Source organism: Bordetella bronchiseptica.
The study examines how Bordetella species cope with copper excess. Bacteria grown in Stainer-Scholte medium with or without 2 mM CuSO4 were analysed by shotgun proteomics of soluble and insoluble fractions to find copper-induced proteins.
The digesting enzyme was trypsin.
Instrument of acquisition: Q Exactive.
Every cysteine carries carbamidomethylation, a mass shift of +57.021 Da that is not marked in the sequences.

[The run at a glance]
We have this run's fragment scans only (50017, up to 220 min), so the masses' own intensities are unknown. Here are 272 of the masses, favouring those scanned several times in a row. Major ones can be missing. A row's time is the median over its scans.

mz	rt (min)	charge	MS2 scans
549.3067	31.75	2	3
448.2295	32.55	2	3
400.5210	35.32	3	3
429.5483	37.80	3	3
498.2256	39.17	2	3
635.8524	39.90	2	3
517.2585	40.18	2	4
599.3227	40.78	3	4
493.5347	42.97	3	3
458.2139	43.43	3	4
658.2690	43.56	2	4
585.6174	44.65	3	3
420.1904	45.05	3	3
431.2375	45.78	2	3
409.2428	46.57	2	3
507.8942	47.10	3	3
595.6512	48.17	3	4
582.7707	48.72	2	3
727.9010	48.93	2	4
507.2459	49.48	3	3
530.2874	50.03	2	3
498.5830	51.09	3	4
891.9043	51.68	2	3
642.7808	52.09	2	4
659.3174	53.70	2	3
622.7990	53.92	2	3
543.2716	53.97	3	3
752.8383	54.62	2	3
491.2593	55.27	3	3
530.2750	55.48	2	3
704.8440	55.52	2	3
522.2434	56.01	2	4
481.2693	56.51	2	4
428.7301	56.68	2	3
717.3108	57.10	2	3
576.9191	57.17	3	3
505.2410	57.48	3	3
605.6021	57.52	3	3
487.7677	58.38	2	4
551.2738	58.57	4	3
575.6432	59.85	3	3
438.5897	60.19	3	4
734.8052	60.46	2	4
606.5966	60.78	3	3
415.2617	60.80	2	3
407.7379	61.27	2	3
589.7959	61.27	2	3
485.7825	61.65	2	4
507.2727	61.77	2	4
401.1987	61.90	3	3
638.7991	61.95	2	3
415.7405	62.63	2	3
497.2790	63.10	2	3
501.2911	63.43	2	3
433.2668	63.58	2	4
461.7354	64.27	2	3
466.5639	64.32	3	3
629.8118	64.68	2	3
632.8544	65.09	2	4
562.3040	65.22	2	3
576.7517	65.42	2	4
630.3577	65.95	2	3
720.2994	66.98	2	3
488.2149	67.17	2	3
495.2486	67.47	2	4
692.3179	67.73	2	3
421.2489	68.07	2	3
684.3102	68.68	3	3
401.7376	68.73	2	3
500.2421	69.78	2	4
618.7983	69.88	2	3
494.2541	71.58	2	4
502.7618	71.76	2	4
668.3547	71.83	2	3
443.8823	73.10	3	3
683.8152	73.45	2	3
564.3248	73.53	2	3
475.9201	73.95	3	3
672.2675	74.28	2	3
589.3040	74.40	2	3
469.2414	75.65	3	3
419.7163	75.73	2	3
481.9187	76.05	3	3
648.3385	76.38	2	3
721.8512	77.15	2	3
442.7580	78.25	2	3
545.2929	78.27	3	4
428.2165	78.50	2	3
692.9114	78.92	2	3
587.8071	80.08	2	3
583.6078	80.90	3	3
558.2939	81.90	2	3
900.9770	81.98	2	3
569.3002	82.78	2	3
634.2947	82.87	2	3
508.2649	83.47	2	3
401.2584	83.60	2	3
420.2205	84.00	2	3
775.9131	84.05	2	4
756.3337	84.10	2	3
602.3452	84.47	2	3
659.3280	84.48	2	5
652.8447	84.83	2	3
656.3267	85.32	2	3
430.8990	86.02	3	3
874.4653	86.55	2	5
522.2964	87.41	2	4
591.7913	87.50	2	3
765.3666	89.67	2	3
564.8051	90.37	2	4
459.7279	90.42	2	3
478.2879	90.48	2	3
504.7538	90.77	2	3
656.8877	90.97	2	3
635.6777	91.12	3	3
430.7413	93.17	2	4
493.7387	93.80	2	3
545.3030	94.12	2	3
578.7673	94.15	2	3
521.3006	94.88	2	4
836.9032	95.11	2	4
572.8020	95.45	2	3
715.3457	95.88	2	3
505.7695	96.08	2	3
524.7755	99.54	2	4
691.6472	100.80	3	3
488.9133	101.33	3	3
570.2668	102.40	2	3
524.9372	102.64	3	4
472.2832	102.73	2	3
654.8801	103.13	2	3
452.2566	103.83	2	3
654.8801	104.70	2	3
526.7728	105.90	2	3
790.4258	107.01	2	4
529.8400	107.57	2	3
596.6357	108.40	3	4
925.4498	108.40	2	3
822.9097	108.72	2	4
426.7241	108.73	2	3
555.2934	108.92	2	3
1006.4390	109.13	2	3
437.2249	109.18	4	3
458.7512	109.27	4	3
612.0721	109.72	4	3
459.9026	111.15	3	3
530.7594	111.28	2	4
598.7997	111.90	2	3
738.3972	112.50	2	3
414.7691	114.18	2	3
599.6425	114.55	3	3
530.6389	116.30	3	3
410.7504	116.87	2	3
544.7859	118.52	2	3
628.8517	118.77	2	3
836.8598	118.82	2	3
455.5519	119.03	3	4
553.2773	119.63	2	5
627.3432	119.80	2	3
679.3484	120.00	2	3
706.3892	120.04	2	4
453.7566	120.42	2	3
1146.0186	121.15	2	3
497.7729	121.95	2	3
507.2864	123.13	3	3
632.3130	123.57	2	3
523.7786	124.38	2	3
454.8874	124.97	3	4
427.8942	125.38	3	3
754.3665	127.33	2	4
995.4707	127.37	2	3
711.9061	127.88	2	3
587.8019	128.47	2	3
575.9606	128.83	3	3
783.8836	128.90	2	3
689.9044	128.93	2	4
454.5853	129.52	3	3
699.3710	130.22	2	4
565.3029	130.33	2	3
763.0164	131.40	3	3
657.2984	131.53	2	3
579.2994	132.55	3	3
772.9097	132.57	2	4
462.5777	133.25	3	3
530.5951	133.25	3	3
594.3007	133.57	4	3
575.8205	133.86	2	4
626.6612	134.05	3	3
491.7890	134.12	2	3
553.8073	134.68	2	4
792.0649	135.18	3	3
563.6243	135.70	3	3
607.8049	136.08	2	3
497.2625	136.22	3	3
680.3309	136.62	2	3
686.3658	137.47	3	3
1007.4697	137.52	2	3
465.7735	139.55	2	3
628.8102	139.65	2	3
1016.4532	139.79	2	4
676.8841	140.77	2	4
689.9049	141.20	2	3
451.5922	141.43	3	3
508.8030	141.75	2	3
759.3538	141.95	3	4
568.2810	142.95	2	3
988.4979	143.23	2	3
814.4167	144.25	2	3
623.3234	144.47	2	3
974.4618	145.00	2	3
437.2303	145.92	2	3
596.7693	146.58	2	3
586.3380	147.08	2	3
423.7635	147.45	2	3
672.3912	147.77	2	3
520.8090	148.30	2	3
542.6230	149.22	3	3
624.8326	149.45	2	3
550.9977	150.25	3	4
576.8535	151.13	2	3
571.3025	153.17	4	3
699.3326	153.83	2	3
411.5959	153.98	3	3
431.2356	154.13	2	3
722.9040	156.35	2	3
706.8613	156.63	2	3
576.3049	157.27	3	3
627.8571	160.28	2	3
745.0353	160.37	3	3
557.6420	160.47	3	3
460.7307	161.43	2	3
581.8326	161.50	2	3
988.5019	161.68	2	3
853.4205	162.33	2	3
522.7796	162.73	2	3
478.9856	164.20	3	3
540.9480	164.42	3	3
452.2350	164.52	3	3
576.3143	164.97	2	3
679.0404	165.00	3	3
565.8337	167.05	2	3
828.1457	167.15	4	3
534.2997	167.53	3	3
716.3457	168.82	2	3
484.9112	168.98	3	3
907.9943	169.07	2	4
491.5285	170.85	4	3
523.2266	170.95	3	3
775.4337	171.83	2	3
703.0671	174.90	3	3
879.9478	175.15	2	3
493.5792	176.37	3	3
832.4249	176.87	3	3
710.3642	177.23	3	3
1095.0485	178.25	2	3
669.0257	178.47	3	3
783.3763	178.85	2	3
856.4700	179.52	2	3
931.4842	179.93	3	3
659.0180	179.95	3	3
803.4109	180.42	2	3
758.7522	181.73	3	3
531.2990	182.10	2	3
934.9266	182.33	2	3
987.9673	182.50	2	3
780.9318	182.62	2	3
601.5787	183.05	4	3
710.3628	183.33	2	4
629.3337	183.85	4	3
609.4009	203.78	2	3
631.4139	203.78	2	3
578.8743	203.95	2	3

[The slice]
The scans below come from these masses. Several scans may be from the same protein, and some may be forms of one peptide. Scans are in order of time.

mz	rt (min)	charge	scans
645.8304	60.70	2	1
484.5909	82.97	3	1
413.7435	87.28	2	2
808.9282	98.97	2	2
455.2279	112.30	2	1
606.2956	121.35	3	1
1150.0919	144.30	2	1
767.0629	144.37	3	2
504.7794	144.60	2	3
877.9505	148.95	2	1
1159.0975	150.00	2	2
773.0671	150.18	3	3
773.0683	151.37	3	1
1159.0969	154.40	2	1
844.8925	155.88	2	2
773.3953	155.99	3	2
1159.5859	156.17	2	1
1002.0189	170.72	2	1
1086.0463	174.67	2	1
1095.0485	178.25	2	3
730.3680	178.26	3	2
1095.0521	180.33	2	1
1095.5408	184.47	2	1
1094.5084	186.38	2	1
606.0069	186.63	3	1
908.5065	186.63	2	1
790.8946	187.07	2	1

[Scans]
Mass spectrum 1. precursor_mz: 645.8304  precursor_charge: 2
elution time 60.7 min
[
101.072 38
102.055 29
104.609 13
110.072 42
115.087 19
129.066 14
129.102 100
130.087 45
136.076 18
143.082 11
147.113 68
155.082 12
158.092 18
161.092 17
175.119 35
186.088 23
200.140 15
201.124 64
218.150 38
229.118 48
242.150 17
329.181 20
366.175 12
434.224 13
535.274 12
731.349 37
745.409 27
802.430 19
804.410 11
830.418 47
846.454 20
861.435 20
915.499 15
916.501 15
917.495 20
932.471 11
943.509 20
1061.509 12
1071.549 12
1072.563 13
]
Assignment: TSNAATPLTTADK - 0.95
Labelled peaks: 129.102 = y1-H2O, 130.087 = y1-NH3, 147.113 = y1, 161.092 = a2, 434.224 = y4, 535.274 = y5, 745.409 = y7, 846.454 = y8, 917.495 = y9

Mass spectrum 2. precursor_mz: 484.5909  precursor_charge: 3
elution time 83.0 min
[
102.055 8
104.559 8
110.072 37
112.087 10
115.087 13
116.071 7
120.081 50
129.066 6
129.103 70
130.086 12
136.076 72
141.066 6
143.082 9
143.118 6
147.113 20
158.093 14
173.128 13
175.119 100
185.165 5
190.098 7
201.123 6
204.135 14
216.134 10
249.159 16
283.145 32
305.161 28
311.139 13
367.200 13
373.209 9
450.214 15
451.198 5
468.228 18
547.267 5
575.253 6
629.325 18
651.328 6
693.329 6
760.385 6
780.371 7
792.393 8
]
Assignment: ISKETLEFHYGK - 0.90
Labelled peaks: 102.055 = imm(E), 110.072 = imm(H), 120.081 = imm(F), 129.103 = y1-H2O, 130.086 = y1-NH3, 136.076 = imm(Y), 147.113 = y1, 173.128 = a2, 201.123 = b2, 204.135 = y2, 367.200 = y3, 651.328 = y5, 780.371 = y6

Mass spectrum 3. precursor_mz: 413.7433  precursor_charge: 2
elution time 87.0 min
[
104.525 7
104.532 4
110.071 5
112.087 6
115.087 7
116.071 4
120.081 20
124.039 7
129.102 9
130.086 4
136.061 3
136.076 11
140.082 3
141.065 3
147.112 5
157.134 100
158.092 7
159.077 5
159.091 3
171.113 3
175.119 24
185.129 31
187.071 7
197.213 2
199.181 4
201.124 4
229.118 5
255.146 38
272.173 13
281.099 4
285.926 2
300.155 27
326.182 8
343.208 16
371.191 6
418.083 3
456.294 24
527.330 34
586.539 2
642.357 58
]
Assignment: ALDALAPR - 0.99
Labelled peaks: 112.087 = imm(R-NH3), 157.134 = a2, 158.092 = y1-NH3, 159.077 = internal-DA-CO, 175.119 = y1, 185.129 = b2, 187.071 = internal-DA, 201.124 = internal-LD-CO, 229.118 = internal-LD, 255.146 = y2-NH3, 272.173 = y2, 300.155 = b3, 326.182 = y3-NH3, 343.208 = y3, 371.191 = b4, 456.294 = y4, 527.330 = y5, 642.357 = y6

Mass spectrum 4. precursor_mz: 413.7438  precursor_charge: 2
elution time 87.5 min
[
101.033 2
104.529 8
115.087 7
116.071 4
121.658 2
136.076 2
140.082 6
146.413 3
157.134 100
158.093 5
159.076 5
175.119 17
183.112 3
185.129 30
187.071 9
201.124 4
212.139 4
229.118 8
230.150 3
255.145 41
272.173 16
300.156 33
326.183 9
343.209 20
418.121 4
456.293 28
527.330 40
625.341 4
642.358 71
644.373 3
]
The same precursor as scan 3. The peaks in common include scan 3's b2, b3, y1, y2, y3, y4, y5 and y6.
Assignment: ALDALAPR - 0.99
Labelled peaks: 157.134 = a2, 158.093 = y1-NH3, 159.076 = internal-DA-CO, 175.119 = y1, 185.129 = b2, 187.071 = internal-DA, 201.124 = internal-LD-CO, 229.118 = internal-LD, 255.145 = y2-NH3, 272.173 = y2, 300.156 = b3, 326.183 = y3-NH3, 343.209 = y3, 456.293 = y4, 527.330 = y5, 642.358 = y6

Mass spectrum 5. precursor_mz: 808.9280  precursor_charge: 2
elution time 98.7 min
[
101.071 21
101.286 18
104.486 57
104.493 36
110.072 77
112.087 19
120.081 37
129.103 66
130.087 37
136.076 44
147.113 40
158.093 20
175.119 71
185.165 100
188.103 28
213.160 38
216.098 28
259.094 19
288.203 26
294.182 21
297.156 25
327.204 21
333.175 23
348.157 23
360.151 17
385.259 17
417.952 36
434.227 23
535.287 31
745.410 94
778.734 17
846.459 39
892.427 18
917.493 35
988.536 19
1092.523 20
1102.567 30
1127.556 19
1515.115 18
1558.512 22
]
Relative to scan 1, the neutral mass is about 326.20 Da heavier. Shared peaks include scan 1's y1, y4, y7, y8 and y9.
Assignment: IVNTSNAATPLTTADK - 0.99
Labelled peaks: 129.103 = y1-H2O, 130.087 = y1-NH3, 147.113 = y1, 185.165 = a2, 213.160 = b2, 327.204 = b3, 333.175 = y3, 434.227 = y4, 745.410 = y7, 846.459 = y8, 917.493 = y9, 988.536 = y10, 1102.567 = y11

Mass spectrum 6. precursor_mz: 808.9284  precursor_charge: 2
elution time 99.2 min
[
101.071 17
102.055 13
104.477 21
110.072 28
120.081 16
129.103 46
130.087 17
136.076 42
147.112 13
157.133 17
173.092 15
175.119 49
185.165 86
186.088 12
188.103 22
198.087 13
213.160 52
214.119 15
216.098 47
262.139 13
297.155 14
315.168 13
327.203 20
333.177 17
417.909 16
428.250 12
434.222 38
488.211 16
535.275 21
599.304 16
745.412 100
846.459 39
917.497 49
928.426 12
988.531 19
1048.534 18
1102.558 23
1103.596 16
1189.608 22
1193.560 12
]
The same precursor as scan 5. Shared peaks include that scan's b3, y1, y3, y4, y7, y8, y9 and y10.
Assignment: IVNTSNAATPLTTADK - 0.99
Labelled peaks: 129.103 = y1-H2O, 130.087 = y1-NH3, 147.112 = y1, 173.092 = internal-AT, 185.165 = a2, 186.088 = internal-NA, 188.103 = internal-NT-CO, 198.087 = internal-NT-H2O, 213.160 = b2, 214.119 = internal-VN, 216.098 = internal-NT, 262.139 = y2, 315.168 = y3-H2O, 327.203 = b3, 333.177 = y3, 428.250 = b4, 434.222 = y4, 535.275 = y5, 599.304 = internal-PLTTAD, 745.412 = y7, 846.459 = y8, 917.497 = y9, 988.531 = y10, 1189.608 = y12

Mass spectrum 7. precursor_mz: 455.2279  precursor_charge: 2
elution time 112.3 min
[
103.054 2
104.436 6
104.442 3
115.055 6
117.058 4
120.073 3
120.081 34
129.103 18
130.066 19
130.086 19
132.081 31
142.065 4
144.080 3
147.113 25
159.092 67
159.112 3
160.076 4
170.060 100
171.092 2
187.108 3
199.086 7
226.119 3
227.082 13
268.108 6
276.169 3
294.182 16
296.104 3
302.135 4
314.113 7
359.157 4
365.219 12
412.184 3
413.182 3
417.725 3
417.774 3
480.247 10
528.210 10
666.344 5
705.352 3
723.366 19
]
Assignment: WGSVDAFK - 0.99
Labelled peaks: 120.081 = imm(F), 129.103 = y1-H2O, 130.086 = y1-NH3, 147.113 = y1, 159.092 = imm(W), 159.112 = internal-SV-CO, 187.108 = internal-SV, 276.169 = y2-H2O, 294.182 = y2, 302.135 = internal-SVD, 359.157 = internal-GSVD, 365.219 = y3, 480.247 = y4, 666.344 = y6, 705.352 = y7-H2O, 723.366 = y7

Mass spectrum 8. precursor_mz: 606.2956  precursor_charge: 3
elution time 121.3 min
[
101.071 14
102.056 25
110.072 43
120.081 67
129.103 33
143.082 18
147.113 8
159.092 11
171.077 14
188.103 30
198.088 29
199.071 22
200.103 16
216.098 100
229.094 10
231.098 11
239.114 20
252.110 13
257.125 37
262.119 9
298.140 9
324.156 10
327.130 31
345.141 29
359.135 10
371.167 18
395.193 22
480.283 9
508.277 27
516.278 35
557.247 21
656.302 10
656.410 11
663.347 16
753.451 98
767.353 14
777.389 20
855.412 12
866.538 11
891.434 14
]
Assignment: KSSGGVFNNAAQVWNHT - 0.99
Labelled peaks: 101.071 = imm(Q), 102.056 = y1-H2O, 110.072 = imm(H), 120.081 = imm(F), 143.082 = b3-H2O^2, 159.092 = imm(W), 200.103 = b5-H2O^2, 229.094 = internal-NN, 239.114 = y2-H2O, 252.110 = internal-NH, 257.125 = y2, 262.119 = internal-FN, 371.167 = y3, 516.278 = b6, 557.247 = y4, 663.347 = b7, 767.353 = y6-NH3, 777.389 = b8, 855.412 = y7, 891.434 = b9

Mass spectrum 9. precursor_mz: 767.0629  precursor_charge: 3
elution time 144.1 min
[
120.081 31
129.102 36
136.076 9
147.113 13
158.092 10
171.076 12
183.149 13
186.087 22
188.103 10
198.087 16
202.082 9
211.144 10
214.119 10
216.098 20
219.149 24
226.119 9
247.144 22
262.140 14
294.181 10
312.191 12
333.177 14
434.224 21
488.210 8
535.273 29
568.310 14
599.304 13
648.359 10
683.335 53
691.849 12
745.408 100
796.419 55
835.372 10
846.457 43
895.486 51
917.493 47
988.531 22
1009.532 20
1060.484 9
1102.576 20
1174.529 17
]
Relative to scan 6, this peptide measures about 682.32 Da heavier. Recurring here: that scan's y2, y3, y4, y5, y7, y8, y9 and y10. Shifted by that mass: that scan's b2 to 895.486 (b9 here), b3 to 1009.532 (b10 here).
Assignment: KAD[-18.0106]GTLDIVNTSNAATPLTTADK - 0.50; KADGTLD[-18.0106]IVNTSNAATPLTTADK - 0.30; KADGT[-18.0106]LDIVNTSNAATPLTTADK - 0.05
Positional isomers that this scan does not fully resolve.
Labelled peaks (best match): 129.102 = y1-H2O, 147.113 = y1, 158.092 = internal-NA-CO, 183.149 = internal-PL-CO, 186.087 = internal-NA, 188.103 = internal-NT-CO, 198.087 = internal-NT-H2O, 202.082 = internal-SN, 211.144 = internal-PL, 214.119 = internal-VN, 216.098 = internal-NT, 262.140 = y2, 294.181 = internal-TPL-H2O, 312.191 = internal-TPL, 333.177 = y3, 434.224 = y4, 535.273 = y5, 568.310 = b6, 599.304 = b12^2, 648.359 = y6, 683.335 = b7, 691.849 = b14^2, 745.408 = y7, 796.419 = b8, 846.457 = y8, 895.486 = b9, 917.493 = y9, 988.531 = y10, 1009.532 = b10, 1102.576 = y11

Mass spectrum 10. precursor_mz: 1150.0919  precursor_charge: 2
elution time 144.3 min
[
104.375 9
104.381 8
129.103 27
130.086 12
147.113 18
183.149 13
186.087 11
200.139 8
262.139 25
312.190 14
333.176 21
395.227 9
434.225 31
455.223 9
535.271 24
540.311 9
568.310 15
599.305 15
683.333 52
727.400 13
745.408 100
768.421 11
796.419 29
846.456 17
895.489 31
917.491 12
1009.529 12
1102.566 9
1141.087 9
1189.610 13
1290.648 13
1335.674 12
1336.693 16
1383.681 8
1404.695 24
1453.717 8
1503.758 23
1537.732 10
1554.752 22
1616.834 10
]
Against scan 6, the neutral mass is about 682.33 Da heavier. Shared peaks include that scan's y2, y3, y4, y5, y7, y8, y9 and y12. Moved by the same mass: that scan's b2 to 895.489 (b9 here), b3 to 1009.529 (b10 here).
Assignment: KAD[-18.0106]GTLDIVNTSNAATPLTTADK - 0.55; KADGTLD[-18.0106]IVNTSNAATPLTTADK - 0.25; KADGT[-18.0106]LDIVNTSNAATPLTTADK - 0.05
Positional isomers that this scan does not fully resolve.
Labelled peaks (best match): 129.103 = y1-H2O, 130.086 = y1-NH3, 147.113 = y1, 186.087 = internal-NA, 200.139 = b2, 262.139 = y2, 312.190 = internal-TPL, 333.176 = y3, 434.225 = y4, 455.223 = b5, 535.271 = y5, 540.311 = a6, 568.310 = b6, 599.305 = b12^2, 683.333 = b7, 727.400 = y7-H2O, 745.408 = y7, 768.421 = a8, 796.419 = b8, 846.456 = y8, 895.489 = b9, 917.491 = y9, 1009.529 = b10, 1102.566 = y11, 1141.087 = parent-H2O^2, 1189.610 = y12, 1290.648 = y13, 1404.695 = y14, 1453.717 = b15, 1503.758 = y15, 1537.732 = b16-NH3, 1616.834 = y16

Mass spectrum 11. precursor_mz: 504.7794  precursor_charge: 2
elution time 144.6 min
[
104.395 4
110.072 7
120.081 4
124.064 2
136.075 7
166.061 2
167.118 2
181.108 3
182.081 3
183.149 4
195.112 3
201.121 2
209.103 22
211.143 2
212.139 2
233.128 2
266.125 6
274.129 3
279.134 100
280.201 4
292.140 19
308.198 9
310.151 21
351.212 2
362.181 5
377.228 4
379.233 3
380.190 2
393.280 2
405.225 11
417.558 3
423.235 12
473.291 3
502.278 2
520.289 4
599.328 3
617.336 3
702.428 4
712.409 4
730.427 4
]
Assignment: AHTLPPLPY - 0.99
Labelled peaks: 110.072 = imm(H), 136.075 = imm(Y), 167.118 = internal-PP-CO, 181.108 = a2, 182.081 = y1, 183.149 = internal-LP-CO, 195.112 = internal-PP, 209.103 = b2, 211.143 = internal-LP, 279.134 = y2, 292.140 = b3-H2O, 308.198 = internal-LPP, 310.151 = b3, 405.225 = b4-H2O, 423.235 = b4, 502.278 = b5-H2O, 520.289 = b5, 599.328 = b6-H2O, 617.336 = b6, 702.428 = a7, 712.409 = b7-H2O, 730.427 = b7

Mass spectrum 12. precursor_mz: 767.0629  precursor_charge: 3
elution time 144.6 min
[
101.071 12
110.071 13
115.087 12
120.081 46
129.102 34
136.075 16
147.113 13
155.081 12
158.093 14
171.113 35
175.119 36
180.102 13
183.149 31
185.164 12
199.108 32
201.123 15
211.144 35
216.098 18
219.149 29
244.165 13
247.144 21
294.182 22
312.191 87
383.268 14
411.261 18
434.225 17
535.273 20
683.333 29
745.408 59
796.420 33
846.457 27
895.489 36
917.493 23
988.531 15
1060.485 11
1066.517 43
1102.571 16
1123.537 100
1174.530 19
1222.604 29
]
Assignment: KADGTLD[-18.0106]IVNTSNAATPLTTADK - 0.40; KAD[-18.0106]GTLDIVNTSNAATPLTTADK - 0.40; KADGT[-18.0106]LDIVNTSNAATPLTTADK - 0.05
Positional isomers that this scan does not fully resolve.
Labelled peaks (best match): 129.102 = y1-H2O, 147.113 = y1, 294.182 = internal-TPL-H2O, 312.191 = internal-TPL, 434.225 = y4, 535.273 = y5, 683.333 = b7, 745.408 = y7, 796.420 = b8, 846.457 = y8, 895.489 = b9, 917.493 = y9, 988.531 = y10, 1102.571 = y11

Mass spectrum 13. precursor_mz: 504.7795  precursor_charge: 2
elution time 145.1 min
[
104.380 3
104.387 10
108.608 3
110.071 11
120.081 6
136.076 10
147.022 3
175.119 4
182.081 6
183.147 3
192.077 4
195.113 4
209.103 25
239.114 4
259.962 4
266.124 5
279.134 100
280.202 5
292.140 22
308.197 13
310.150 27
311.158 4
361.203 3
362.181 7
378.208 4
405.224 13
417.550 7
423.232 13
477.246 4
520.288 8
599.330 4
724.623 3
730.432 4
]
Same precursor as scan 11. Shared peaks include that scan's b2, b3, b4, b5, y1 and y2.
Assignment: AHTLPPLPY - 0.99
Labelled peaks: 110.071 = imm(H), 136.076 = imm(Y), 182.081 = y1, 195.113 = internal-PP, 209.103 = b2, 239.114 = internal-HT, 279.134 = y2, 292.140 = b3-H2O, 308.197 = internal-LPP, 310.150 = b3, 405.224 = b4-H2O, 423.232 = b4, 520.288 = b5, 599.330 = b6-H2O

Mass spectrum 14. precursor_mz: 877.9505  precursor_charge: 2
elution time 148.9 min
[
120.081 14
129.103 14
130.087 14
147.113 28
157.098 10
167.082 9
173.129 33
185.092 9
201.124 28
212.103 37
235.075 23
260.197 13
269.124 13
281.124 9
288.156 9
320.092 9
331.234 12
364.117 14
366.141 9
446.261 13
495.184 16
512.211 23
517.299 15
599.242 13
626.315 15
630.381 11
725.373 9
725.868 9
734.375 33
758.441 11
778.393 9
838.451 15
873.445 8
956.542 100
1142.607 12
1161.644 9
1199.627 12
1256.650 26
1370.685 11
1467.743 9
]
Assignment: SLSPNGGGEPTGALADAIK - 0.99
Labelled peaks: 129.103 = y1-H2O, 130.087 = y1-NH3, 147.113 = y1, 157.098 = internal-SP-CO, 167.082 = internal-SP-H2O, 173.129 = a2, 185.092 = internal-SP, 201.124 = b2, 212.103 = internal-PN, 260.197 = y2, 269.124 = internal-PNG, 288.156 = b3, 331.234 = y3, 446.261 = y4, 512.211 = internal-PNGGGE, 517.299 = y5, 630.381 = y6, 725.373 = y16-H2O^2, 725.868 = y16-NH3^2, 734.375 = y16^2, 758.441 = y8, 956.542 = y10, 1142.607 = y12, 1199.627 = y13, 1256.650 = y14, 1370.685 = y15, 1467.743 = y16

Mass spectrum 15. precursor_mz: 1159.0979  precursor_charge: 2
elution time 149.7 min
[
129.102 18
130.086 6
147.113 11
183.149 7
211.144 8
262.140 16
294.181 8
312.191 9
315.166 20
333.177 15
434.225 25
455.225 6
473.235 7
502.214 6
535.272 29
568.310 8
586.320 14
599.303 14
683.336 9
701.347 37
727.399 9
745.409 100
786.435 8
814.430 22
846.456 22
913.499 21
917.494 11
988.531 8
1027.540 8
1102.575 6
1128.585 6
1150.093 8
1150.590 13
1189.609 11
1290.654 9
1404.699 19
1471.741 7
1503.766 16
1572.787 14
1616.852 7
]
Compared with scan 6, the neutral mass is about 700.34 Da heavier. The peaks in common include scan 6's y3, y4, y5, y7, y8, y9, y10 and y12. Moved by the same mass: scan 6's b2 to 913.499 (b9 here), b3 to 1027.540 (b10 here), b4 to 1128.585 (b11 here).
Assignment: KADGTLDIVNTSNAATPLTTADK - 0.99
Labelled peaks: 129.102 = y1-H2O, 130.086 = y1-NH3, 147.113 = y1, 183.149 = internal-PL-CO, 211.144 = internal-PL, 262.140 = y2, 294.181 = internal-TPL-H2O, 312.191 = internal-TPL, 315.166 = b3, 333.177 = y3, 434.225 = y4, 455.225 = b5-H2O, 473.235 = b5, 535.272 = y5, 568.310 = b6-H2O, 586.320 = b6, 599.303 = b12-H2O^2, 683.336 = b7-H2O, 701.347 = b7, 727.399 = y7-H2O, 745.409 = y7, 786.435 = a8, 814.430 = b8, 846.456 = y8, 913.499 = b9, 917.494 = y9, 988.531 = y10, 1027.540 = b10, 1102.575 = y11, 1128.585 = b11, 1150.093 = parent-H2O^2, 1150.590 = parent-NH3^2, 1189.609 = y12, 1290.654 = y13, 1404.699 = y14, 1471.741 = b15, 1503.766 = y15, 1572.787 = b16, 1616.852 = y16

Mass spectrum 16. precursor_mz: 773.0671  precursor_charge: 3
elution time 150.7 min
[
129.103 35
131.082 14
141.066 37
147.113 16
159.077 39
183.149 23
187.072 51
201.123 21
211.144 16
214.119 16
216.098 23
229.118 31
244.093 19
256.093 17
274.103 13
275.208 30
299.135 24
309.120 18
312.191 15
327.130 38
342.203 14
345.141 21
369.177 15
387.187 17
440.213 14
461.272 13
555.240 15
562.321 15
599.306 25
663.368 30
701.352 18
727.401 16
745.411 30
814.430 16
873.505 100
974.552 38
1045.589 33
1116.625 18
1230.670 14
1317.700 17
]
Assignment: no confident match

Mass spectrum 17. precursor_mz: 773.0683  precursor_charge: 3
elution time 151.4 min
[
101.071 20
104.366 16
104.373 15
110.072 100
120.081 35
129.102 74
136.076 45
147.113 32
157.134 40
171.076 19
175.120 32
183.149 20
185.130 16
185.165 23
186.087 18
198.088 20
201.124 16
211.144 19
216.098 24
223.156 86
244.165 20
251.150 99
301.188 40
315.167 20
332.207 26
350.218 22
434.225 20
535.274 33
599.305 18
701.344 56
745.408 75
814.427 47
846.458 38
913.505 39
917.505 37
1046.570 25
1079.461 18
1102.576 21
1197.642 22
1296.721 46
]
The same neutral mass as scan 15, in a different charge state, but 2 min later. The peaks in common include scan 15's b9, y1, y4, y5, y7, y8, y9 and y11.
Assignment: KADGTLDIVNTSNAATPLTTADK - 0.99
Labelled peaks: 129.102 = y1-H2O, 147.113 = y1, 315.167 = b3, 434.225 = y4, 535.274 = y5, 599.305 = b12-H2O^2, 701.344 = b7, 745.408 = y7, 814.427 = b8, 846.458 = y8, 913.505 = b9, 917.505 = y9, 1102.576 = y11

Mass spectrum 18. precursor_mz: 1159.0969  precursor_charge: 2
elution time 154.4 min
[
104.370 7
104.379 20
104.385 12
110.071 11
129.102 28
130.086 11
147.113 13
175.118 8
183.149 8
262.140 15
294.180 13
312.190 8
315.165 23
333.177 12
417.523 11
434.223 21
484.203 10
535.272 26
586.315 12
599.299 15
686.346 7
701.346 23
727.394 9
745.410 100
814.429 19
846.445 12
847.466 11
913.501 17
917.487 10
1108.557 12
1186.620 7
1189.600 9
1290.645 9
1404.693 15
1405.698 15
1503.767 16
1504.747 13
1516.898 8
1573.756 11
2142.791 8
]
The same precursor as scan 15, but 5 min later. Shared peaks include that scan's y5, y7, y8, y9, y12, y13, y14 and y15.
Assignment: KADGTLDIVNTSNAATPLTTADK - 0.99
Labelled peaks: 129.102 = y1-H2O, 130.086 = y1-NH3, 147.113 = y1, 262.140 = y2, 294.180 = internal-TPL-H2O, 312.190 = internal-TPL, 315.165 = b3, 333.177 = y3, 434.223 = y4, 535.272 = y5, 586.315 = b6, 599.299 = b12-H2O^2, 701.346 = b7, 727.394 = y7-H2O, 745.410 = y7, 814.429 = b8, 846.445 = y8, 913.501 = b9, 917.487 = y9, 1189.600 = y12, 1290.645 = y13, 1404.693 = y14, 1405.698 = y14+i, 1503.767 = y15

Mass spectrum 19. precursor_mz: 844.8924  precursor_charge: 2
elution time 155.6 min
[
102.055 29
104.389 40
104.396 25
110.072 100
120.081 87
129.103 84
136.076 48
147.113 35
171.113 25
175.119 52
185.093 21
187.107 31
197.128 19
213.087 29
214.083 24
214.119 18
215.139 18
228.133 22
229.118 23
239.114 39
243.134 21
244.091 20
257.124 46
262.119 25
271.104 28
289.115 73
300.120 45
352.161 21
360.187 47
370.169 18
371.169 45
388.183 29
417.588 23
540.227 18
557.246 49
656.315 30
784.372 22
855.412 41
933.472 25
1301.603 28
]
Relative to scan 8, the neutral mass is about 128.09 Da lighter. Recurring here: scan 8's y2, y3, y4 and y7. Moved by the same mass: scan 8's b6 to 388.183 (b5 here).
Assignment: SSGGVFNNAAQVWNHT - 0.99
Labelled peaks: 102.055 = y1-H2O, 110.072 = imm(H), 120.081 = imm(F), 214.083 = b3-H2O, 214.119 = internal-GGV, 228.133 = internal-QV, 239.114 = y2-H2O, 257.124 = y2, 262.119 = internal-FN, 271.104 = b4-H2O, 289.115 = b4, 360.187 = a5, 370.169 = b5-H2O, 371.169 = y3, 388.183 = b5, 557.246 = y4, 656.315 = y5, 784.372 = y6, 855.412 = y7, 1301.603 = y11

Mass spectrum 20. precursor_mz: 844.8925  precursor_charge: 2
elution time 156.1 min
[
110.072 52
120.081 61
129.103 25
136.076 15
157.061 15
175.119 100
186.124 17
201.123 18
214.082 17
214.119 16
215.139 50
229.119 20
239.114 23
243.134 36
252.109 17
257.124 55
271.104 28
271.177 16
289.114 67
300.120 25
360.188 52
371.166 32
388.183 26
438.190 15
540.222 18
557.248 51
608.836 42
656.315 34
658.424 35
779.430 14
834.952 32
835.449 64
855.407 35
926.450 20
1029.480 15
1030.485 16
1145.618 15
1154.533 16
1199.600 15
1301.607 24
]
Same precursor as scan 19. Recurring here: that scan's b4, b5, y2, y3, y4, y5, y7 and y11.
Assignment: SSGGVFNNAAQVWNHT - 0.99
Labelled peaks: 110.072 = imm(H), 120.081 = imm(F), 157.061 = b2-H2O, 214.082 = b3-H2O, 214.119 = internal-GGV, 239.114 = y2-H2O, 252.109 = internal-NH, 257.124 = y2, 271.104 = b4-H2O, 289.114 = b4, 360.188 = a5, 371.166 = y3, 388.183 = b5, 438.190 = internal-WNH, 540.222 = y4-NH3, 557.248 = y4, 656.315 = y5, 855.407 = y7, 926.450 = y8, 1154.533 = y10, 1301.607 = y11

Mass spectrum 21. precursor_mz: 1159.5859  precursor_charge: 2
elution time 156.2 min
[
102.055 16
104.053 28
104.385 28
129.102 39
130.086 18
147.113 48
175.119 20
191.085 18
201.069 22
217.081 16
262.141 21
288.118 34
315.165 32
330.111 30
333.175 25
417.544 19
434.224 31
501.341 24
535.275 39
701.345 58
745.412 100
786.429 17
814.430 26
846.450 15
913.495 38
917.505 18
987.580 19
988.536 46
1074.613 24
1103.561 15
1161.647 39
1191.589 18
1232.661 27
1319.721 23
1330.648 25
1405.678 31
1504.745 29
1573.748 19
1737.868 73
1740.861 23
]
Compared with scan 17, the neutral mass is about 0.97 Da heavier. The peaks in common include scan 17's b8, b9, y1, y4, y5, y7, y8 and y9. Shifted by that mass: that scan's y11 to 1103.561.
Assignment: KADGTLDIVNTSN[+0.9840]AATPLTTADK - 0.98
Labelled peaks: 129.102 = y1-H2O, 130.086 = y1-NH3, 147.113 = y1, 262.141 = y2, 288.118 = internal-TAD, 315.165 = b3, 333.175 = y3, 434.224 = y4, 535.275 = y5, 701.345 = b7, 745.412 = y7, 786.429 = a8, 814.430 = b8, 846.450 = y8, 913.495 = b9, 917.505 = y9, 988.536 = y10, 1103.561 = y11, 1330.648 = b13, 1405.678 = y14, 1504.745 = y15, 1573.748 = b16

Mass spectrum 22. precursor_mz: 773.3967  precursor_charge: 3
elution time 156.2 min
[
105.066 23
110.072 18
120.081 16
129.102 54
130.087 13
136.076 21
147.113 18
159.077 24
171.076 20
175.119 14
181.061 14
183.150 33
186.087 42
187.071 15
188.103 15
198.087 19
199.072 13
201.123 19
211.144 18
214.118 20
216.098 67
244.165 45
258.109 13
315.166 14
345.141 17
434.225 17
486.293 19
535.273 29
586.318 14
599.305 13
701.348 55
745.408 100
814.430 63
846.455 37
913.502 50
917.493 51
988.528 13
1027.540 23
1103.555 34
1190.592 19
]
The same neutral mass as scan 21, at another charge and at about the same time. Recurring here: scan 21's y1, y4, y5, y7, y8, y9, y10 and y11.
Assignment: KADGTLDIVNTSN[+0.9840]AATPLTTADK - 0.99
Labelled peaks: 129.102 = y1-H2O, 130.087 = y1-NH3, 147.113 = y1, 159.077 = internal-GT, 183.150 = internal-PL-CO, 187.071 = internal-AD, 188.103 = internal-NT-CO, 198.087 = internal-NT-H2O, 211.144 = internal-PL, 214.118 = internal-VN, 216.098 = internal-NT, 258.109 = internal-N[+0.9840]AA, 315.166 = b3, 345.141 = internal-ADGT, 434.225 = y4, 535.273 = y5, 586.318 = b6, 599.305 = b12-H2O^2, 701.348 = b7, 745.408 = y7, 814.430 = b8, 846.455 = y8, 913.502 = b9, 917.493 = y9, 988.528 = y10, 1027.540 = b10, 1103.555 = y11, 1190.592 = y12

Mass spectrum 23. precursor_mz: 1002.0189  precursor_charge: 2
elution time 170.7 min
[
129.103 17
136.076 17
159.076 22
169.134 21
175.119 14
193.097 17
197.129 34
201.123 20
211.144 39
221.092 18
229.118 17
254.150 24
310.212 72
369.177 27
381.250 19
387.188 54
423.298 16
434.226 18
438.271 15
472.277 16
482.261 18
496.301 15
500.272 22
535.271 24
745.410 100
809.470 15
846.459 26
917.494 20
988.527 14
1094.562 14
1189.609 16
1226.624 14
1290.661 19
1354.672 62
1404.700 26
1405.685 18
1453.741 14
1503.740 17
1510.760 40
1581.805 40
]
Relative to scan 18, the neutral mass is about 314.16 Da lighter. Recurring here: that scan's y4, y5, y7, y8, y9, y12, y13 and y14. Moved by the same mass: that scan's b7 to 387.188 (b4 here), b8 to 500.272 (b5 here).
Assignment: GTLDIVNTSNAATPLTTADK - 0.99
Labelled peaks: 129.103 = y1-H2O, 159.076 = b2, 201.123 = internal-LD-CO, 211.144 = internal-PL, 229.118 = internal-LD, 254.150 = b3-H2O, 369.177 = b4-H2O, 387.188 = b4, 434.226 = y4, 472.277 = a5, 482.261 = b5-H2O, 500.272 = b5, 535.271 = y5, 745.410 = y7, 846.459 = y8, 917.494 = y9, 988.527 = y10, 1189.609 = y12, 1290.661 = y13, 1404.700 = y14

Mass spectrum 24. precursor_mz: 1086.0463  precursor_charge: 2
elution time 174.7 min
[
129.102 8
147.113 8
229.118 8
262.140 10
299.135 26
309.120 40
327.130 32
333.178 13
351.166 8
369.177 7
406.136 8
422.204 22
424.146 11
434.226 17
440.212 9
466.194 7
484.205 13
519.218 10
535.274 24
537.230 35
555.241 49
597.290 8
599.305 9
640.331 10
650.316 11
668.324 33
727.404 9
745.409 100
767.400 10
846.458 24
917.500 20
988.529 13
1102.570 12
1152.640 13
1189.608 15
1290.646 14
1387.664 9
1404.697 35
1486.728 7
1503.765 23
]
Compared with scan 18, this peptide measures about 146.10 Da lighter. Shared peaks include that scan's y5, y7, y8, y9, y12, y13, y14 and y15. Shifted by that mass: scan 18's b6 to 440.212 (b5 here), b7 to 555.241 (b6 here), b8 to 668.324 (b7 here), b9 to 767.400 (b8 here).
Assignment: AD[-18.0106]GTLDIVNTSNAATPLTTADK - 0.80; ADGT[-18.0106]LDIVNTSNAATPLTTADK - 0.10
Positional isomers that this scan does not fully resolve.
Labelled peaks (best match): 129.102 = y1-H2O, 147.113 = y1, 229.118 = internal-LD, 262.140 = y2, 299.135 = a4, 309.120 = b4-H2O, 327.130 = b4, 333.178 = y3, 369.177 = internal-D[-18.0106]GTL, 422.204 = b5-H2O, 434.226 = y4, 440.212 = b5, 535.274 = y5, 537.230 = b6-H2O, 555.241 = b6, 599.305 = internal-PLTTAD, 640.331 = a7, 650.316 = b7-H2O, 668.324 = b7, 727.404 = y7-H2O, 745.409 = y7, 767.400 = b8, 846.458 = y8, 917.500 = y9, 988.529 = y10, 1102.570 = y11, 1189.608 = y12, 1290.646 = y13, 1387.664 = y14-NH3, 1404.697 = y14, 1486.728 = y15-NH3, 1503.765 = y15

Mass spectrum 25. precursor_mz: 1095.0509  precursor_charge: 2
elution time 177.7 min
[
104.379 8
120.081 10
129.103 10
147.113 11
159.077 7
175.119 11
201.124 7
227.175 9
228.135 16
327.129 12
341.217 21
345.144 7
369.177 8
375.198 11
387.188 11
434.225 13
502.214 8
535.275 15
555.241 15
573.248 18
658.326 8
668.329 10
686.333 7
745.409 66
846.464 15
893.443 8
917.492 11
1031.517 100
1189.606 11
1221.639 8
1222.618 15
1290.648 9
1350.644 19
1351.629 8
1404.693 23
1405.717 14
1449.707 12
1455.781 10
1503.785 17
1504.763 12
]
Compared with scan 18, this peptide measures about 128.09 Da lighter. Recurring here: that scan's y5, y7, y8, y9, y12, y13, y14 and y15. Shifted by that mass: that scan's b7 to 573.248 (b6 here), b8 to 686.333 (b7 here).
Assignment: ADGTLDIVNTSNAATPLTTADK - 0.99
Labelled peaks: 129.103 = y1-H2O, 147.113 = y1, 159.077 = a2, 327.129 = b4-H2O, 345.144 = b4, 387.188 = internal-DGTL, 434.225 = y4, 535.275 = y5, 555.241 = b6-H2O, 573.248 = b6, 668.329 = b7-H2O, 686.333 = b7, 745.409 = y7, 846.464 = y8, 917.492 = y9, 1189.606 = y12, 1290.648 = y13, 1404.693 = y14, 1503.785 = y15
Probable co-eluting peptide: IINITSVVGASGNAGQANYAAAK (2+, m/z 1095.58): 227.175 = b2, 341.217 = b3, 893.443 = y9, 1350.644 = y15, 1449.707 = y16

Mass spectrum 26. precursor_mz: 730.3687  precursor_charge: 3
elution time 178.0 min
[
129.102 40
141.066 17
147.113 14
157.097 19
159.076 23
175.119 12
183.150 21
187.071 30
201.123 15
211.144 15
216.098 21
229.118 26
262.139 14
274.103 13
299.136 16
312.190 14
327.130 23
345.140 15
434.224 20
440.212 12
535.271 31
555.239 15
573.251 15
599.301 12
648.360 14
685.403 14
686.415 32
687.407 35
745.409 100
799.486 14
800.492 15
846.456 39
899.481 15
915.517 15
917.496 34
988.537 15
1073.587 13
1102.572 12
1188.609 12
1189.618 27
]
The same neutral mass as scan 25, in a different charge state and at about the same time. Recurring here: scan 25's b4, b6, y1, y4, y5, y7, y8 and y9.
Assignment: ADGTLDIVNTSNAATPLTTADK - 0.99
Labelled peaks: 129.102 = y1-H2O, 147.113 = y1, 159.076 = a2, 183.150 = internal-PL-CO, 187.071 = b2, 201.123 = internal-LD-CO, 211.144 = internal-PL, 216.098 = a3, 229.118 = internal-LD, 262.139 = y2, 274.103 = internal-DGT, 312.190 = internal-TPL, 327.130 = b4-H2O, 345.140 = b4, 434.224 = y4, 440.212 = b5-H2O, 535.271 = y5, 555.239 = b6-H2O, 573.251 = b6, 599.301 = internal-PLTTAD, 648.360 = y6, 745.409 = y7, 846.456 = y8, 899.481 = y9-H2O, 917.496 = y9, 988.537 = y10, 1102.572 = y11

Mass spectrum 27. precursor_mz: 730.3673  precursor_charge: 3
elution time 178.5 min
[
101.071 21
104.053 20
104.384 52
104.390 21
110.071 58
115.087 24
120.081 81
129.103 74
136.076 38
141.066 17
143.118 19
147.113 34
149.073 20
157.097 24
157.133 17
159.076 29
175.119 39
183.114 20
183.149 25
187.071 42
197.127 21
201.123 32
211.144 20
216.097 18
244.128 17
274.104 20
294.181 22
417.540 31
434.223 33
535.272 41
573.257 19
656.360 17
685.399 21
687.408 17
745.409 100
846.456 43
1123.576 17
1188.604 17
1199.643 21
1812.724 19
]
The same precursor as scan 26. Shared peaks include that scan's b2, b6, y1, y4, y5, y7 and y8.
Assignment: ADGTLDIVNTSNAATPLTTADK - 0.90
Labelled peaks: 129.103 = y1-H2O, 147.113 = y1, 159.076 = a2, 187.071 = b2, 216.097 = a3, 244.128 = y2-H2O, 274.104 = internal-DGT, 434.223 = y4, 535.272 = y5, 573.257 = b6, 745.409 = y7, 846.456 = y8

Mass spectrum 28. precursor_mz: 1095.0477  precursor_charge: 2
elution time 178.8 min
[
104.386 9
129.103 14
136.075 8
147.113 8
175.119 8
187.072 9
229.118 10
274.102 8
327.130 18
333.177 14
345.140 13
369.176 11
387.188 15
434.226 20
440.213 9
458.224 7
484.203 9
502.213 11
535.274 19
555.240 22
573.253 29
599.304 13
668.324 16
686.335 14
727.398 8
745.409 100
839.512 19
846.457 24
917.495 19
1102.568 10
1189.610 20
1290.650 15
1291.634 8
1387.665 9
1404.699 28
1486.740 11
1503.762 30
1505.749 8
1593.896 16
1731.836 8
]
Same neutral mass as scan 27, at another charge and at about the same time. The peaks in common include scan 27's b2, b6, y1, y4, y5, y7 and y8.
Assignment: ADGTLDIVNTSNAATPLTTADK - 0.99
Labelled peaks: 129.103 = y1-H2O, 147.113 = y1, 187.072 = b2, 229.118 = internal-LD, 274.102 = internal-DGT, 327.130 = b4-H2O, 333.177 = y3, 345.140 = b4, 387.188 = internal-DGTL, 434.226 = y4, 440.213 = b5-H2O, 458.224 = b5, 535.274 = y5, 555.240 = b6-H2O, 573.253 = b6, 599.304 = internal-PLTTAD, 668.324 = b7-H2O, 686.335 = b7, 727.398 = y7-H2O, 745.409 = y7, 846.457 = y8, 917.495 = y9, 1102.568 = y11, 1189.610 = y12, 1290.650 = y13, 1387.665 = y14-NH3, 1404.699 = y14, 1486.740 = y15-NH3, 1503.762 = y15

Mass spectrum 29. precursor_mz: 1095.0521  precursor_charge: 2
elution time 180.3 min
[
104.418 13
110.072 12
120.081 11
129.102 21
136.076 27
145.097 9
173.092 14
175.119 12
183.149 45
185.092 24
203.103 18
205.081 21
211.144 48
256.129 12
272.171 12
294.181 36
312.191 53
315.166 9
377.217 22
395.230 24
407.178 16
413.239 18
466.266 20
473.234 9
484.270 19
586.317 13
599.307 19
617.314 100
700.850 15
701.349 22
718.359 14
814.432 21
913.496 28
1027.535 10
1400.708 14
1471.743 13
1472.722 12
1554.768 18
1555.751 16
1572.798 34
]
Compared with scan 18, the neutral mass is about 128.09 Da lighter. Shared peaks include that scan's b3, b6, b7, b8 and b9. Shifted by that mass: scan 18's y3 to 205.081 (y2 here), y5 to 407.178 (y4 here), y7 to 617.314 (y6 here), y8 to 718.359 (y7 here).
Assignment: KADGTLDIVNTSNAATPLTTAD - 0.99
Labelled peaks: 145.097 = internal-AT-CO, 173.092 = internal-AT, 183.149 = internal-PL-CO, 185.092 = internal-TT-H2O, 203.103 = internal-TT, 205.081 = y2, 211.144 = internal-PL, 294.181 = internal-TPL-H2O, 312.191 = internal-TPL, 315.166 = b3, 407.178 = y4, 413.239 = internal-TPLT, 473.234 = b5, 586.317 = b6, 599.307 = y6-H2O, 617.314 = y6, 700.850 = b14^2, 701.349 = b7, 718.359 = y7, 814.432 = b8, 913.496 = b9, 1027.535 = b10, 1400.708 = b14, 1471.743 = b15, 1554.768 = b16-H2O, 1555.751 = b16-NH3, 1572.798 = b16

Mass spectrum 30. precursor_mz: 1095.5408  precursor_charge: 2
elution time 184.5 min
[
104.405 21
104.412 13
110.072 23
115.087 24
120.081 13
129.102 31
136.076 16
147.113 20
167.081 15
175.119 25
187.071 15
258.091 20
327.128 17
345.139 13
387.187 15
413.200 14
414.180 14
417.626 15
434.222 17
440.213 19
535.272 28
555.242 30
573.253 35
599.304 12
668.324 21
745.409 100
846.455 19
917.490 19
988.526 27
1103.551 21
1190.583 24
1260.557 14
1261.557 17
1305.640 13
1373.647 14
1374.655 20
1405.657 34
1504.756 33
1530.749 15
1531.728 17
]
Against scan 25, this peptide measures about 0.98 Da heavier. The peaks in common include that scan's b4, b6, y1, y4, y5, y7, y8 and y9. Shifted by that mass: that scan's y12 to 1190.583, y14 to 1405.657, y15 to 1504.756.
Assignment: ADGTLDIVNTSN[+0.9840]AATPLTTADK - 0.98
Labelled peaks: 129.102 = y1-H2O, 147.113 = y1, 187.071 = b2, 327.128 = b4-H2O, 345.139 = b4, 387.187 = internal-DGTL, 434.222 = y4, 440.213 = b5-H2O, 535.272 = y5, 555.242 = b6-H2O, 573.253 = b6, 599.304 = internal-PLTTAD, 668.324 = b7-H2O, 745.409 = y7, 846.455 = y8, 917.490 = y9, 988.526 = y10, 1103.551 = y11, 1190.583 = y12, 1405.657 = y14, 1504.756 = y15

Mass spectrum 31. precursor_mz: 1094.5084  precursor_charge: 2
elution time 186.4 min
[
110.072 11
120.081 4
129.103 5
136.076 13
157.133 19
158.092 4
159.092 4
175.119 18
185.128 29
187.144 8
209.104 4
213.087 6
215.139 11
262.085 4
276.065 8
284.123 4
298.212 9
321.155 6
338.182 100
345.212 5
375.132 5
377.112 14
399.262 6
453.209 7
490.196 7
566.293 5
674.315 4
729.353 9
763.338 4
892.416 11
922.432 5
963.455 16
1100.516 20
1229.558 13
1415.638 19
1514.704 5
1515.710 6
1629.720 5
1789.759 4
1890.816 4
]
Assignment: ALLTCDVWEHAYYIDYR - 0.99
Labelled peaks: 110.072 = imm(H), 136.076 = imm(Y), 157.133 = a2, 158.092 = y1-NH3, 159.092 = imm(W), 175.119 = y1, 185.128 = b2, 187.144 = internal-LT-CO, 209.104 = internal-HA, 215.139 = internal-LT, 262.085 = internal-TC, 276.065 = internal-CD, 298.212 = b3, 321.155 = y2-NH3, 338.182 = y2, 375.132 = internal-CDV, 377.112 = internal-TCD, 399.262 = b4, 453.209 = y3, 490.196 = internal-LTCD, 566.293 = y4, 674.315 = b6, 729.353 = y5, 892.416 = y6, 963.455 = y7, 1100.516 = y8, 1229.558 = y9, 1415.638 = y10, 1514.704 = y11, 1515.710 = y11+i, 1629.720 = y12, 1789.759 = y13, 1890.816 = y14

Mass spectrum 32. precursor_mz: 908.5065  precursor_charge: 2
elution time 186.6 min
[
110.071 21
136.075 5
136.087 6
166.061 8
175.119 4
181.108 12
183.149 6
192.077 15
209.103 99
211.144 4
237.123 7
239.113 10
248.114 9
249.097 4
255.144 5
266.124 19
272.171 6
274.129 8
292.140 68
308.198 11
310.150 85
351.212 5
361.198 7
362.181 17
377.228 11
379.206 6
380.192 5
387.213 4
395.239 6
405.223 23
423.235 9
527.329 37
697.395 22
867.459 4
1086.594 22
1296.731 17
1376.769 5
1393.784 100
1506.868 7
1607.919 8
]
Against scan 13, this peptide measures about 807.45 Da heavier. Shared peaks include scan 13's b2, b3 and b4. Moved by the same mass: that scan's y2 to 1086.594 (y10 here).
Assignment: AHTLPPLPYALDALAPR - 0.99
Labelled peaks: 110.071 = imm(H), 136.075 = imm(Y), 175.119 = y1, 181.108 = a2, 183.149 = internal-LP-CO, 209.103 = b2, 211.144 = internal-LP, 239.113 = internal-HT, 255.144 = y2-NH3, 272.171 = y2, 292.140 = b3-H2O, 308.198 = internal-LPP, 310.150 = b3, 395.239 = a4, 405.223 = b4-H2O, 423.235 = b4, 527.329 = y5, 697.395 = y13^2, 1086.594 = y10, 1296.731 = y12, 1393.784 = y13, 1506.868 = y14, 1607.919 = y15

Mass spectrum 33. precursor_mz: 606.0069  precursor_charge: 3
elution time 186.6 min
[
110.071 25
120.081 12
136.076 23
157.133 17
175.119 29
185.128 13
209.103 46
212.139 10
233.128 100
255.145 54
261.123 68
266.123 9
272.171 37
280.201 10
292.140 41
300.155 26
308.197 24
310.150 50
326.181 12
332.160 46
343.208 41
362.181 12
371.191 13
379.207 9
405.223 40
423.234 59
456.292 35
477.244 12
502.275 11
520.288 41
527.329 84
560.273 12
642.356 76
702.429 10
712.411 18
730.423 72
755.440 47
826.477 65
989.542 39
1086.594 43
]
The same neutral mass as scan 32, at another charge and at about the same time. Recurring here: scan 32's b2, b3, b4, y1, y2, y5 and y10.
Assignment: AHTLPPLPYALDALAPR - 0.98
Labelled peaks: 110.071 = imm(H), 136.076 = imm(Y), 157.133 = internal-AL-CO, 175.119 = y1, 185.128 = internal-AL, 209.103 = b2, 233.128 = internal-PY-CO, 255.145 = y2-NH3, 261.123 = internal-PY, 272.171 = y2, 292.140 = b3-H2O, 300.155 = internal-ALD, 308.197 = internal-LPP, 310.150 = b3, 326.181 = y3-NH3, 332.160 = internal-PYA, 343.208 = y3, 371.191 = internal-ALDA, 405.223 = b4-H2O, 423.234 = b4, 456.292 = y4, 502.275 = b5-H2O, 520.288 = b5, 527.329 = y5, 560.273 = internal-PYALD, 642.356 = y6, 702.429 = a7, 712.411 = b7-H2O, 730.423 = b7, 755.440 = y7, 826.477 = y8, 989.542 = y9, 1086.594 = y10

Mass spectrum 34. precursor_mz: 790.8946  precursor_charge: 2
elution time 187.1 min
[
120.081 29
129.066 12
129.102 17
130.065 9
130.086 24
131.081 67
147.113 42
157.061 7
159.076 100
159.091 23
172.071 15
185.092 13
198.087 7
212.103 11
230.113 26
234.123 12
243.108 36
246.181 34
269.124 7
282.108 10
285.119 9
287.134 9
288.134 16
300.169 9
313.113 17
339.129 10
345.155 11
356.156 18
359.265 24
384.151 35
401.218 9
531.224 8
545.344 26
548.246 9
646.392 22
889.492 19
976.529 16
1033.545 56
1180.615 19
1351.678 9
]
Assignment: SAAGNFGSGWTWLVK - 0.99
Labelled peaks: 120.081 = imm(F), 129.066 = internal-AG, 129.102 = y1-H2O, 130.086 = y1-NH3, 131.081 = a2, 147.113 = y1, 159.076 = b2, 159.091 = imm(W), 172.071 = internal-GN, 212.103 = b3-H2O, 230.113 = b3, 243.108 = internal-AGN, 246.181 = y2, 269.124 = b4-H2O, 287.134 = b4, 288.134 = internal-WT, 300.169 = internal-WL, 345.155 = internal-GWT, 359.265 = y3, 384.151 = b5-NH3, 401.218 = internal-TWL, 531.224 = b6-NH3, 545.344 = y4, 548.246 = b6, 646.392 = y5, 889.492 = y7, 976.529 = y8, 1033.545 = y9, 1180.615 = y10, 1351.678 = y12

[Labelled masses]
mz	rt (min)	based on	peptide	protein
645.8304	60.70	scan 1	TSNAATPLTTADK	sodB
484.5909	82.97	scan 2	ISKETLEFHYGK	sodB
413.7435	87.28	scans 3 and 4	ALDALAPR	sodB
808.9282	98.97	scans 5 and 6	IVNTSNAATPLTTADK	sodB
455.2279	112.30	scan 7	WGSVDAFK	sodB
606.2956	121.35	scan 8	KSSGGVFNNAAQVWNHT	sodB
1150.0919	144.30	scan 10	KAD[-18.0106]GTLDIVNTSNAATPLTTADK (site uncertain)	sodB
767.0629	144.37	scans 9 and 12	KAD[-18.0106]GTLDIVNTSNAATPLTTADK (site uncertain)	sodB
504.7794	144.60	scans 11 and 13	AHTLPPLPY	sodB
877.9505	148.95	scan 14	SLSPNGGGEPTGALADAIK	sodB
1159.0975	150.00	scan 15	KADGTLDIVNTSNAATPLTTADK	sodB
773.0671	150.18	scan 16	not assigned	-
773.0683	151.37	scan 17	KADGTLDIVNTSNAATPLTTADK	sodB
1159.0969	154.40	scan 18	KADGTLDIVNTSNAATPLTTADK	sodB
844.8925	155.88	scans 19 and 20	SSGGVFNNAAQVWNHT	sodB
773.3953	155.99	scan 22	KADGTLDIVNTSN[+0.9840]AATPLTTADK	sodB
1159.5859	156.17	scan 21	KADGTLDIVNTSN[+0.9840]AATPLTTADK	sodB
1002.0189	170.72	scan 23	GTLDIVNTSNAATPLTTADK	sodB
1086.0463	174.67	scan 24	AD[-18.0106]GTLDIVNTSNAATPLTTADK (site uncertain)	sodB
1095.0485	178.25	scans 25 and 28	ADGTLDIVNTSNAATPLTTADK	sodB
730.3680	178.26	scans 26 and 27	ADGTLDIVNTSNAATPLTTADK	sodB
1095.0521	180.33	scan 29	KADGTLDIVNTSNAATPLTTAD	sodB
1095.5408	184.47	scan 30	ADGTLDIVNTSN[+0.9840]AATPLTTADK	sodB
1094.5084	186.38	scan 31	ALLTCDVWEHAYYIDYR	sodB
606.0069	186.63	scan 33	AHTLPPLPYALDALAPR	sodB
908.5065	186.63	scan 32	AHTLPPLPYALDALAPR	sodB
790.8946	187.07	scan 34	SAAGNFGSGWTWLVK	sodB

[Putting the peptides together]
- Scans 1, 2, 3, 4, 5, 6, 7, 8, 9, 10, 11, 12, 13, 14, 15, 17, 18, 19, 20, 21, 22, 23, 24, 25, 26, 27, 28, 29, 30, 31, 32, 33 and 34: 16 peptides of Superoxide dismutase (sodB, A0A0H3LL25). These scans cover residues 2-30, 59-75, 80-98, 101-108 and 114-168 of its 192 residues.